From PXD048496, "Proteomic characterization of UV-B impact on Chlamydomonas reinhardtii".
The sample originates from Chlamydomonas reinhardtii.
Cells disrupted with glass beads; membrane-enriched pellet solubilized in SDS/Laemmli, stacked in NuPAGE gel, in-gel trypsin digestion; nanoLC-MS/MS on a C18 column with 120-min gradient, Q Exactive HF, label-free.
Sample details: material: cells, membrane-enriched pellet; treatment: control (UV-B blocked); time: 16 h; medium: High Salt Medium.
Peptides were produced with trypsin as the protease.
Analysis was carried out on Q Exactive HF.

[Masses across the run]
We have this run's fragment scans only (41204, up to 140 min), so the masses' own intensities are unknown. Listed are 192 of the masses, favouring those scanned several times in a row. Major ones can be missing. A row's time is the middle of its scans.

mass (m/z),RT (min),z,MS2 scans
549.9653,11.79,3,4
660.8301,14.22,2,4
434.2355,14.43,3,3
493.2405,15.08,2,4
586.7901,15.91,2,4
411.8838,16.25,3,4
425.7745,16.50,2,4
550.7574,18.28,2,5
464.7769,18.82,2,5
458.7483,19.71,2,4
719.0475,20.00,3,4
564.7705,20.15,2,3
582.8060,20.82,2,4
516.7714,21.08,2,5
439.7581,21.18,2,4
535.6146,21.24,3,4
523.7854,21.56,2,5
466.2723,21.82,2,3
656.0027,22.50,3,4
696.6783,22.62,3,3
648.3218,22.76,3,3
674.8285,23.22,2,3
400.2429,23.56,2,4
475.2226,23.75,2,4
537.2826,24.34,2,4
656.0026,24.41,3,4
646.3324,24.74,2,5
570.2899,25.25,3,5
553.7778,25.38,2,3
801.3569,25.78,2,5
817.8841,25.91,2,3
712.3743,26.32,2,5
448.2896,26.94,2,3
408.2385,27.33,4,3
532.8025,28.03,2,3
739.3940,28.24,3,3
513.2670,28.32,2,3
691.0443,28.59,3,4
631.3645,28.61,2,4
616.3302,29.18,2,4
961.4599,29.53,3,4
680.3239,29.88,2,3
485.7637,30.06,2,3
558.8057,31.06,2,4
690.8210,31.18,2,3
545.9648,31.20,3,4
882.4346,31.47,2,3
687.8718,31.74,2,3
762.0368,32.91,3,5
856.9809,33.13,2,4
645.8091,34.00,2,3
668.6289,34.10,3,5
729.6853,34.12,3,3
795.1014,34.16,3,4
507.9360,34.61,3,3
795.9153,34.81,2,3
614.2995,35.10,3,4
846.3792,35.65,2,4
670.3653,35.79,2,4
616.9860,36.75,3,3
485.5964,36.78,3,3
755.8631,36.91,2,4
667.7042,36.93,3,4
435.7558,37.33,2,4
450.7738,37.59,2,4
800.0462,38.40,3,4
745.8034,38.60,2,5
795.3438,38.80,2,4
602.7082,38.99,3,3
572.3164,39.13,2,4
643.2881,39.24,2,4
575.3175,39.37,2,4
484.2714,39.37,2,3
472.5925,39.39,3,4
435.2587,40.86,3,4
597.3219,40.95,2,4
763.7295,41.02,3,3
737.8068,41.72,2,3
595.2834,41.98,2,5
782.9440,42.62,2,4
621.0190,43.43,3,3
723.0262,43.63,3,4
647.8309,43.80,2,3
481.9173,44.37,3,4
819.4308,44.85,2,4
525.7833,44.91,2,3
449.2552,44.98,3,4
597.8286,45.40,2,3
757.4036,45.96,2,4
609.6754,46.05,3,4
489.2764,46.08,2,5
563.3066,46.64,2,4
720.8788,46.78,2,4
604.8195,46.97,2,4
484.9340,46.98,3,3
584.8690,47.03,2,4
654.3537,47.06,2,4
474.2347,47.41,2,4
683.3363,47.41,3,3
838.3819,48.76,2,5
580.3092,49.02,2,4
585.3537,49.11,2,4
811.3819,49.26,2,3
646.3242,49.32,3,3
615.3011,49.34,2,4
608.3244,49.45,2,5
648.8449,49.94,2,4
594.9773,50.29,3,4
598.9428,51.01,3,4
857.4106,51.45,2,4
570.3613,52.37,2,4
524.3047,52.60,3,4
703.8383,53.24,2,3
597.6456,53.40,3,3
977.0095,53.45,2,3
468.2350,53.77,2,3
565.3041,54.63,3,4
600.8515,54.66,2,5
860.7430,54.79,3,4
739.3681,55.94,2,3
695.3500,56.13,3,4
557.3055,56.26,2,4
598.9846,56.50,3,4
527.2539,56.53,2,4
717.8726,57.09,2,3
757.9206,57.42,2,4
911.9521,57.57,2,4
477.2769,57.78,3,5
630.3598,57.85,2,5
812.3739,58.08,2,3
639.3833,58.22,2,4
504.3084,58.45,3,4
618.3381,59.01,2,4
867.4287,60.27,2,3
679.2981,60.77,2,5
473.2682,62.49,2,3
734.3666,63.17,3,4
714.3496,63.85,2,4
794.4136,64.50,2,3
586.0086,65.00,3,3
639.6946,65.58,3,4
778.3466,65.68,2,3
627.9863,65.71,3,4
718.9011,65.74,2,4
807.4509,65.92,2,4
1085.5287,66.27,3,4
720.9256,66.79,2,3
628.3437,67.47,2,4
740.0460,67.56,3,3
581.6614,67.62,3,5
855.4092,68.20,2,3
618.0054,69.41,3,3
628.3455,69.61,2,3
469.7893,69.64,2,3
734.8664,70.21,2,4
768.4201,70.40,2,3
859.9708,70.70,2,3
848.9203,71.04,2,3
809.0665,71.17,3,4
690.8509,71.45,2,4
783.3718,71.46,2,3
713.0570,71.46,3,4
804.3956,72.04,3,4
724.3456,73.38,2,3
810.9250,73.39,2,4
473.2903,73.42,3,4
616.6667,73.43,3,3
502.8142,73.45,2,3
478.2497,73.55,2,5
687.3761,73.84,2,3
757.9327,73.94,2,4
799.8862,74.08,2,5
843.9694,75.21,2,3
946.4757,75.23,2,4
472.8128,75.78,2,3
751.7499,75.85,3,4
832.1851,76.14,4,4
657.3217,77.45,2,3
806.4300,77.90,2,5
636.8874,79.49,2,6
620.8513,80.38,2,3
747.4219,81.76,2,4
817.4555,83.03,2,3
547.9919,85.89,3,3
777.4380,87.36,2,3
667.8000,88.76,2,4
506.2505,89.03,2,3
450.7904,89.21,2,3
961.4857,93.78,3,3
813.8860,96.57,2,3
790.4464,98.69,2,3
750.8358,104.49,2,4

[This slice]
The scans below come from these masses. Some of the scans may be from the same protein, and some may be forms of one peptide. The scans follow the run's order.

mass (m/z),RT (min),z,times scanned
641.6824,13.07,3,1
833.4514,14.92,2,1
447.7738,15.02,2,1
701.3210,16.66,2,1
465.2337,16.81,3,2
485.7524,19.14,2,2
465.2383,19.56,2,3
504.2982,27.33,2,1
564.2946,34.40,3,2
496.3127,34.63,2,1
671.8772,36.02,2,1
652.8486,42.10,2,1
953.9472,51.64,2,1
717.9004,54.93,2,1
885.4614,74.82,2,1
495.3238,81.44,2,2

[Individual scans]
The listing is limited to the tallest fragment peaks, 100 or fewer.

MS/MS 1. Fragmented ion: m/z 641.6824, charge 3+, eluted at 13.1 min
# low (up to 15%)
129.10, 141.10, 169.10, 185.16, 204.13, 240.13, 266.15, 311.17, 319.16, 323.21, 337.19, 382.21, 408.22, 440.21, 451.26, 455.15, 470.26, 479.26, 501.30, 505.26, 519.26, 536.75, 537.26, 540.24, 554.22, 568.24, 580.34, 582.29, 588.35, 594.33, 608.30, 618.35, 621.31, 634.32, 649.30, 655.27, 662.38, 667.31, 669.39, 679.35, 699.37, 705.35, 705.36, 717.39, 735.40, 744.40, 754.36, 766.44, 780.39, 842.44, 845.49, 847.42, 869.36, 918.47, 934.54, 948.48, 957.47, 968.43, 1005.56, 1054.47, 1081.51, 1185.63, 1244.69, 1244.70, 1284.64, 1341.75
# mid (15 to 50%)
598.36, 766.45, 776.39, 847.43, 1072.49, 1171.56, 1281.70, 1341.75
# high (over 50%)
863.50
Best candidate: AAPAAAEPPAAAAPPAPPKEK (99%)
Protein: Uncharacterized protein (CHLRE_11g467400v5, A0A2K3D818)
Identified fragments:
129.10 y1-H2O
141.10 int AP-CO
169.10 int AP
240.13 b3
266.15 int PPA
311.17 b4
323.21 int PPK
337.19 int PPAA
382.21 b5
408.22 int PPAAA
440.21 int PAAAE
479.26 int PPAAAA
501.30 y4
537.26 int PAAAEP
580.34 y5-H2O
582.29 b7
588.35 int PPAPPK
594.33 y19³⁺
598.36 y5
662.38 y14-H2O²⁺
669.39 y6
679.35 b8
766.45 y7
776.39 b9
845.49 y8-H2O
847.43 b10
863.50 y8
918.47 b11
934.54 y9
1005.56 y10
1244.70 y13
1341.75 y14

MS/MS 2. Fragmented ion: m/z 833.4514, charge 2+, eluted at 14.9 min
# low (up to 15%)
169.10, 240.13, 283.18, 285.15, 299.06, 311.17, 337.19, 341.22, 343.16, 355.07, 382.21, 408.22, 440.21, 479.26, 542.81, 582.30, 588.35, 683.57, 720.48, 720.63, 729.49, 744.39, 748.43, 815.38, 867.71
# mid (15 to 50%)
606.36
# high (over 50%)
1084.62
Against scan 1, this peptide measures about 257.14 Da lighter. Shared peaks include that scan's b3, b4 and b5. Shifted by that mass: scan 1's y5 to 341.22 (y3 here), y8 to 606.36 (y6 here), y10 to 748.43 (y8 here), y14 to 1084.62 (y12 here).
Best candidate: AAPAAAEPPAAAAPPAPPK (90%)
Protein: Uncharacterized protein (CHLRE_11g467400v5, A0A2K3D818)
Identified fragments:
169.10 int AP
240.13 b3
283.18 a4
285.15 int AAAA
311.17 b4
337.19 int PPAA
341.22 y3
343.16 int AAAE
382.21 b5
408.22 int PPAAA
440.21 int PAAAE
479.26 int PPAAAA
542.81 y12²⁺
606.36 y6
748.43 y8
1084.62 y12

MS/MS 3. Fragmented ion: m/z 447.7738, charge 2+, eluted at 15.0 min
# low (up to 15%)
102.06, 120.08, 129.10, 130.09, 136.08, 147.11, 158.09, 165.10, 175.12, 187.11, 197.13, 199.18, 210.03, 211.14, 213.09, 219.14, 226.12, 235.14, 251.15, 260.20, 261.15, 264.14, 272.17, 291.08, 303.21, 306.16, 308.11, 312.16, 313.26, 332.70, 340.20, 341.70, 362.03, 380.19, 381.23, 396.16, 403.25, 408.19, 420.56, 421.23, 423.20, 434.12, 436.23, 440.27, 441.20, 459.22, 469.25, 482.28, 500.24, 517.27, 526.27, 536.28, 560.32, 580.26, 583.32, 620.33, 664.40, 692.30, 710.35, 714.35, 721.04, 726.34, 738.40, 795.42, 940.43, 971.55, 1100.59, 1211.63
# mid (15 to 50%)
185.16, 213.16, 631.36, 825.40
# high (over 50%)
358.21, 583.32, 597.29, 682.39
Best candidate: LVVPQPGGK (99%)
Protein: Uncharacterized protein (CHLRE_14g616700v5, A0A2K3CXM6)
Identified fragments:
129.10 y1-H2O
130.09 y1-NH3
147.11 y1
185.16 a2
187.11 y2-NH3
197.13 int VP
213.16 b2
226.12 int PQ
261.15 y3
340.20 y4-H2O
341.70 y7²⁺
358.21 y4
380.19 int PQPG
469.25 y5-NH3
583.32 y6
682.39 y7

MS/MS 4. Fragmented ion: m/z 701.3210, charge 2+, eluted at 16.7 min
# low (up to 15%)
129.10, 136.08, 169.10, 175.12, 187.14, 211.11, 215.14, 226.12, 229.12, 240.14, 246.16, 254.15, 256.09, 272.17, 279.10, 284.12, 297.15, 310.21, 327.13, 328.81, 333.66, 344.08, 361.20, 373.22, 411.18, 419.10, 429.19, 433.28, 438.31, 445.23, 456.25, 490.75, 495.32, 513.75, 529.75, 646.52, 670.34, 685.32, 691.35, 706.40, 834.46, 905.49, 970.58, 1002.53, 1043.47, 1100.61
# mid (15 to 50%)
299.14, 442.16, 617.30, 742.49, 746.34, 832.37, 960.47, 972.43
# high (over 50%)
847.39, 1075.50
Best candidate: YYDITEGGGAEAR (99%)
Protein: peptidylprolyl isomerase (CHLRE_17g733250v5, A8JC71)
Identified fragments:
136.08 Imm-Y
175.12 y1
187.14 int IT-CO
215.14 int IT
229.12 int DI
246.16 y2
279.10 int YD
299.14 a2
327.13 b2
442.16 b3
529.75 y11-NH3²⁺
617.30 y7
746.34 y8
847.39 y9
960.47 y10
1075.50 y11

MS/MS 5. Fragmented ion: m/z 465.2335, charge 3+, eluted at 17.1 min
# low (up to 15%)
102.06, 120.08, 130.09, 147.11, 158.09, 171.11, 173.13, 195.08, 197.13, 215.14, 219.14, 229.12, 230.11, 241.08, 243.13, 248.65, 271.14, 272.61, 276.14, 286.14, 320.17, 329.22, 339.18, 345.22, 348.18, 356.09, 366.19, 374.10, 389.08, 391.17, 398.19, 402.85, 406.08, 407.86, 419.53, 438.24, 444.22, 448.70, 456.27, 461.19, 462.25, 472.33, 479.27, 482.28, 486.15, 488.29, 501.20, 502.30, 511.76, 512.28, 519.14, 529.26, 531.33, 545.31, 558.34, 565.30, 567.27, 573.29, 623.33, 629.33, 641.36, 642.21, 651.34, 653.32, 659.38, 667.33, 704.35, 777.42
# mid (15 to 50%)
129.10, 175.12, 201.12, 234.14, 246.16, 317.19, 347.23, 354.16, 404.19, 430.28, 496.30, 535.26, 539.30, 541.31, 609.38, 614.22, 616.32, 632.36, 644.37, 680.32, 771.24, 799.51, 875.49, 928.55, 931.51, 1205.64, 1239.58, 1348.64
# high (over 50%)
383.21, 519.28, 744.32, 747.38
Best candidate: EELM[Oxidation]KDIGDLSK (99%)
Protein: Cyanobacterial aminoacyl-tRNA synthetase CAAD domain-containing protein (CHLRE_05g233950v5, A0A2K3DRS1)
Identified fragments:
102.06 a1
129.10 y1-H2O
130.09 y1-NH3
147.11 y1
234.14 y2
241.08 b2-H2O
286.14 int DIG
329.22 y3-H2O
347.23 y3
354.16 b3-H2O
391.17 int M[Oxidation]KD
438.24 y8²⁺
462.25 y4
501.20 b4-H2O
511.76 y9²⁺
519.28 y5
632.36 y6
744.32 b6-H2O
747.38 y7
875.49 y8

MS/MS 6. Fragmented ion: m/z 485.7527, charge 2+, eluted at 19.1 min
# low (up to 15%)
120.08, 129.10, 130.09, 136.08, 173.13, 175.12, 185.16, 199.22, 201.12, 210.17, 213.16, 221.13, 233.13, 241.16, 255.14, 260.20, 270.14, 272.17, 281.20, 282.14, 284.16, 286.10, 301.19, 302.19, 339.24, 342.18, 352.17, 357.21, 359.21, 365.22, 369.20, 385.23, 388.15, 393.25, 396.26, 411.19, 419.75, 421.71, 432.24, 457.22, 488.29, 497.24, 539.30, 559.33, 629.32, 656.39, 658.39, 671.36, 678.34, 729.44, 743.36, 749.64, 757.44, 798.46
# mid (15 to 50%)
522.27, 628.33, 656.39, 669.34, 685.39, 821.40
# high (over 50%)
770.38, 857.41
Best candidate: ISTFYSPR (99%)
Protein: Uncharacterized protein (CHLRE_14g616700v5, A0A2K3CXM6)
Identified fragments:
120.08 Imm-F
136.08 Imm-Y
173.13 a2
175.12 y1
201.12 b2
255.14 y2-NH3
272.17 y2
284.16 b3-H2O
342.18 y3-NH3
359.21 y3
522.27 y4
669.34 y5
770.38 y6
857.41 y7

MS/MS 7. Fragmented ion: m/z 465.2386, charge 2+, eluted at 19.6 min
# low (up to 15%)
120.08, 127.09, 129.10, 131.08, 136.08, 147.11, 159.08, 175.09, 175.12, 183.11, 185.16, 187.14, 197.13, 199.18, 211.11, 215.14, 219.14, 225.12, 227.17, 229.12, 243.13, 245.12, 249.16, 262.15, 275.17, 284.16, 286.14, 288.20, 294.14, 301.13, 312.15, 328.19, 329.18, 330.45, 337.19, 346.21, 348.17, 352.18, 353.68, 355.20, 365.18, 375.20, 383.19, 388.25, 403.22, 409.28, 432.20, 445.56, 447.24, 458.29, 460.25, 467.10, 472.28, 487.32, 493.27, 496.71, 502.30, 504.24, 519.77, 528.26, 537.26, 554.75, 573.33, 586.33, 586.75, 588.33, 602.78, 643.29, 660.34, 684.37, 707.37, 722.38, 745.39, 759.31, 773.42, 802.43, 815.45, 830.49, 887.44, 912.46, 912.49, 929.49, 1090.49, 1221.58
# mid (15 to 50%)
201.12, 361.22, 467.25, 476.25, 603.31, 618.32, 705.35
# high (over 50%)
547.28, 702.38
Best candidate: [Gln->pyro-Glu]-QLSAADVSR (99%)
Protein: Uncharacterized protein (CHLRE_14g616700v5, A0A2K3CXM6)
Identified fragments:
175.12 y1
197.13 a2
225.12 b2
245.12 y2-NH3
262.15 y2
284.16 a3
286.14 int ADV
294.14 b3-H2O
312.15 b3
355.20 a4
361.22 y3
365.18 b4-H2O
383.19 b4
476.25 y4
547.28 y5
618.32 y6
705.35 y7

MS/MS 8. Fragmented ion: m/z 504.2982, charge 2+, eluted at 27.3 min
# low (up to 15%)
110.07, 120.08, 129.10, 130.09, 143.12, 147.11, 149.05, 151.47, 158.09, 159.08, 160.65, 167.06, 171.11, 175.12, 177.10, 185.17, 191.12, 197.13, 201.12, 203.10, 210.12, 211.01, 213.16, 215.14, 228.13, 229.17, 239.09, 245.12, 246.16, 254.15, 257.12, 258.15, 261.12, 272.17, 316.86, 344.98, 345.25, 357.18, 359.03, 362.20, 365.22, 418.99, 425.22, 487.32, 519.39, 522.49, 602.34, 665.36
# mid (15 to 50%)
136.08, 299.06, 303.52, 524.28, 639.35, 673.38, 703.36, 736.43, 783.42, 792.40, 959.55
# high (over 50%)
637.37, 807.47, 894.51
Best candidate: LSAVLVYSR (99%)
Protein: Uncharacterized protein (CHLRE_14g616700v5, A0A2K3CXM6)
Identified fragments:
136.08 Imm-Y
143.12 int AV-CO
158.09 y1-NH3
171.11 int AV
175.12 y1
185.17 int VL-CO
201.12 b2
213.16 int VL
245.12 y2-NH3
254.15 b3-H2O
258.15 int SAV
425.22 y3
524.28 y4
637.37 y5
736.43 y6
807.47 y7
894.51 y8

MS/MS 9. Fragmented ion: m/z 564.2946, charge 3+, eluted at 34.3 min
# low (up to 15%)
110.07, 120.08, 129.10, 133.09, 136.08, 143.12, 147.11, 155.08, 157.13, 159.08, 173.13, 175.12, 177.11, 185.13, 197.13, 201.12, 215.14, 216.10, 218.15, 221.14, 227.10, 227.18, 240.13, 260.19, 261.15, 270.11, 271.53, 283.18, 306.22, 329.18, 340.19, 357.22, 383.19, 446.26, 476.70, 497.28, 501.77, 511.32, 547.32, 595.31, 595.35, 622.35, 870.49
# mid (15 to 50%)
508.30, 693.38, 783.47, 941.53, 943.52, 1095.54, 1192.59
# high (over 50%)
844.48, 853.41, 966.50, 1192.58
Best candidate: GIAGSLPELC[Carbamidomethyl]ANPHVR (99%)
Protein: Long-chain-fatty-acid--CoA ligase (CHLRE_12g507400v5, A0A2K3D2U0)
Identified fragments:
110.07 Imm-H
143.12 a2
157.13 int IA-CO
173.13 int SL-CO
175.12 y1
185.13 int IA
201.12 int SL
216.10 int AGS
227.10 int PE
329.18 int IAGS
508.30 y4
622.35 y5
693.38 y6
853.41 y7
966.50 y8
1095.54 y9
1192.59 y10

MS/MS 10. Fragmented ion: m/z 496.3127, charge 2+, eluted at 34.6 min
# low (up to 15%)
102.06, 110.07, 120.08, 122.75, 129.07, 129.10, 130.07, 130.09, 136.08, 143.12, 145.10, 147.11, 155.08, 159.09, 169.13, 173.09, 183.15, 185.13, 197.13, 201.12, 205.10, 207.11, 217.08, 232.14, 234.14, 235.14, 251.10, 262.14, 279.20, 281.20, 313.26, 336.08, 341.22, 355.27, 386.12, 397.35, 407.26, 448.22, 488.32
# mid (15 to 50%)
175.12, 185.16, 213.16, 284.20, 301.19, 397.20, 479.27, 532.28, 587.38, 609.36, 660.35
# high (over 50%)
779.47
Best candidate: LVAVLVYSK (99%)
Protein: Uncharacterized protein (CHLRE_14g616700v5, A0A2K3CXM6)
Identified fragments:
129.10 y1-H2O
130.09 y1-NH3
136.08 Imm-Y
147.11 y1
185.16 a2
213.16 b2
234.14 y2
251.10 int YS
284.20 b3
397.20 y3
609.36 y5
779.47 y7

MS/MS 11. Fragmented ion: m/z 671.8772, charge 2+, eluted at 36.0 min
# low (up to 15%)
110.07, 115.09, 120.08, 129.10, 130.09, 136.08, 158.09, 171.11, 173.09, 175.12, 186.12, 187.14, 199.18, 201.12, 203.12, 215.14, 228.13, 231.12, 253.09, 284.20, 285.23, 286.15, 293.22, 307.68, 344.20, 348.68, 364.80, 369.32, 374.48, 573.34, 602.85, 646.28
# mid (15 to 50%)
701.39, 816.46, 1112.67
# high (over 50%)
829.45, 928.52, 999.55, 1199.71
Best candidate: VMLAVQTGSPLAR (99%)
Protein: Long-chain-fatty-acid--CoA ligase (CHLRE_12g507400v5, A0A2K3D2U0)
Identified fragments:
158.09 y1-NH3
171.11 int AV
175.12 y1
203.12 a2
228.13 int VQ
231.12 b2
284.20 int LAV
344.20 b3
701.39 y7
829.45 y8
928.52 y9
999.55 y10

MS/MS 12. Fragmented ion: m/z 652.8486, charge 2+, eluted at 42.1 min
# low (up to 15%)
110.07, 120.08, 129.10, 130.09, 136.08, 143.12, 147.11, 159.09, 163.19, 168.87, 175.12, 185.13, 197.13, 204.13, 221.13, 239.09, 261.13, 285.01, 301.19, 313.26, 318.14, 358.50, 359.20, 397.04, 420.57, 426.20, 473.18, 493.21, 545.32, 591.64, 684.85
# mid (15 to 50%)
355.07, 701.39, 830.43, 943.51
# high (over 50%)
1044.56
Best candidate: LM[Oxidation]TLEAVEGLGR (90%)
Protein: Long-chain-fatty-acid--CoA ligase (CHLRE_12g507400v5, A0A2K3D2U0)
Identified fragments:
175.12 y1
197.13 b2-CH4SO
261.13 b2
701.39 y7
830.43 y8
943.51 y9
1044.56 y10

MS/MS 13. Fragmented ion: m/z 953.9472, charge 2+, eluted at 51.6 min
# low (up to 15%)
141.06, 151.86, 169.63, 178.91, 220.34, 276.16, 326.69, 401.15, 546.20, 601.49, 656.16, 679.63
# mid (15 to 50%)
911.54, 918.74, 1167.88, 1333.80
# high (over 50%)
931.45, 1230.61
Best candidate: [Gln->pyro-Glu]-QAMSYIDAIPAEDKDTR (90%)
Protein: PCI domain-containing protein (CHLRE_14g632775v5, A0A2K3CYU3)
Identified fragments:
276.16 y2
401.15 b4
546.20 b5-H2O
931.45 y8
1230.61 y11

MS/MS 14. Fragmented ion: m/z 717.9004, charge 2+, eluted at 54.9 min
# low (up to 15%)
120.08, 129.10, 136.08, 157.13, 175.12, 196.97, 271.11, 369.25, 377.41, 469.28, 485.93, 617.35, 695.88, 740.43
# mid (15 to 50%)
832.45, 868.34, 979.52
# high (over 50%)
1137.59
Best candidate: ALLGTFTNTEVIR (90%)
Protein: PCI domain-containing protein (CHLRE_14g632775v5, A0A2K3CYU3)
Identified fragments:
120.08 Imm-F
157.13 a2
175.12 y1
617.35 y5
832.45 y7
979.52 y8
1137.59 y10

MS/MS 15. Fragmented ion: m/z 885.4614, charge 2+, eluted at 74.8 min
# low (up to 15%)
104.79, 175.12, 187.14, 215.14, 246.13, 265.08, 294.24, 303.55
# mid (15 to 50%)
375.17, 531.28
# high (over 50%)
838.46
Best candidate: TLC[Carbamidomethyl]LPFEAPPLPEGTK (90%)
Protein: proline--tRNA ligase (CHLRE_10g429100v5, A0A2K3D9Q8)
Identified fragments:
187.14 a2
215.14 b2
375.17 b3
531.28 y5
838.46 y8

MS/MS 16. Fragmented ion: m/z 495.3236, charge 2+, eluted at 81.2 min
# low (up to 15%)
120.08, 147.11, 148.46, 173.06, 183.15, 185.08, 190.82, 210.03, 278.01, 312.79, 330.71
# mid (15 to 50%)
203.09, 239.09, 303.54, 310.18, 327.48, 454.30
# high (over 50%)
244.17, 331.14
Best candidate: [Gln->pyro-Glu]-QVVLIPIPK (99%)
Protein: proline--tRNA ligase (CHLRE_10g429100v5, A0A2K3D9Q8)
Identified fragments:
147.11 y1
244.17 y2
310.18 b3
454.30 y4

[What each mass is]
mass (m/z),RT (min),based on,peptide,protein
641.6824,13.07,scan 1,AAPAAAEPPAAAAPPAPPKEK,Uncharacterized protein (A0A2K3D818)
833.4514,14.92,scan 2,AAPAAAEPPAAAAPPAPPK,Uncharacterized protein (A0A2K3D818)
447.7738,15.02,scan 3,LVVPQPGGK,Uncharacterized protein (A0A2K3CXM6)
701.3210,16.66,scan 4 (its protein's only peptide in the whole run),YYDITEGGGAEAR,peptidylprolyl isomerase (A8JC71) (rests on one peptide)
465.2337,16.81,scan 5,EELM[Oxidation]KDIGDLSK,Cyanobacterial aminoacyl-tRNA synthetase CAAD domain-containing protein (A0A2K3DRS1)
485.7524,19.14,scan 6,ISTFYSPR,Uncharacterized protein (A0A2K3CXM6)
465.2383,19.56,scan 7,[Gln->pyro-Glu]-QLSAADVSR,Uncharacterized protein (A0A2K3CXM6)
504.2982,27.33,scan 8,LSAVLVYSR,Uncharacterized protein (A0A2K3CXM6)
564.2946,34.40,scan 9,GIAGSLPELC[Carbamidomethyl]ANPHVR,Long-chain-fatty-acid--CoA ligase (A0A2K3D2U0)
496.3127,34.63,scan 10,LVAVLVYSK,Uncharacterized protein (A0A2K3CXM6)
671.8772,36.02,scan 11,VMLAVQTGSPLAR,Long-chain-fatty-acid--CoA ligase (A0A2K3D2U0)
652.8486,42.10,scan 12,LM[Oxidation]TLEAVEGLGR,Long-chain-fatty-acid--CoA ligase (A0A2K3D2U0)
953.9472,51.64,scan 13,[Gln->pyro-Glu]-QAMSYIDAIPAEDKDTR,PCI domain-containing protein (A0A2K3CYU3)
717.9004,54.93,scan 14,ALLGTFTNTEVIR,PCI domain-containing protein (A0A2K3CYU3)
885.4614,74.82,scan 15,TLC[Carbamidomethyl]LPFEAPPLPEGTK,proline--tRNA ligase (A0A2K3D9Q8)
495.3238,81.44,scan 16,[Gln->pyro-Glu]-QVVLIPIPK,proline--tRNA ligase (A0A2K3D9Q8)

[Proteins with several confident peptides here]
- Scans 1 and 2: 2 peptides of Uncharacterized protein (CHLRE_11g467400v5, A0A2K3D818). These scans cover residues 166-186 of its 602 residues.
- Scans 3, 6, 7, 8 and 10: 5 peptides of Uncharacterized protein (CHLRE_14g616700v5, A0A2K3CXM6). These scans cover residues 298-306, 316-323, 611-619, 674-682 and 931-939 of its 964 residues.
- Scans 9, 11 and 12: 3 peptides of Long-chain-fatty-acid--CoA ligase (CHLRE_12g507400v5, A0A2K3D2U0). These scans cover residues 240-251, 369-381 and 616-631 of its 700 residues.
- Scans 13 and 14: 2 peptides of PCI domain-containing protein (CHLRE_14g632775v5, A0A2K3CYU3). These scans cover residues 114-130 and 345-357 of its 494 residues.
- Scans 15 and 16: 2 peptides of proline--tRNA ligase (CHLRE_10g429100v5, A0A2K3D9Q8). These scans cover residues 346-354 and 513-528 of its 546 residues.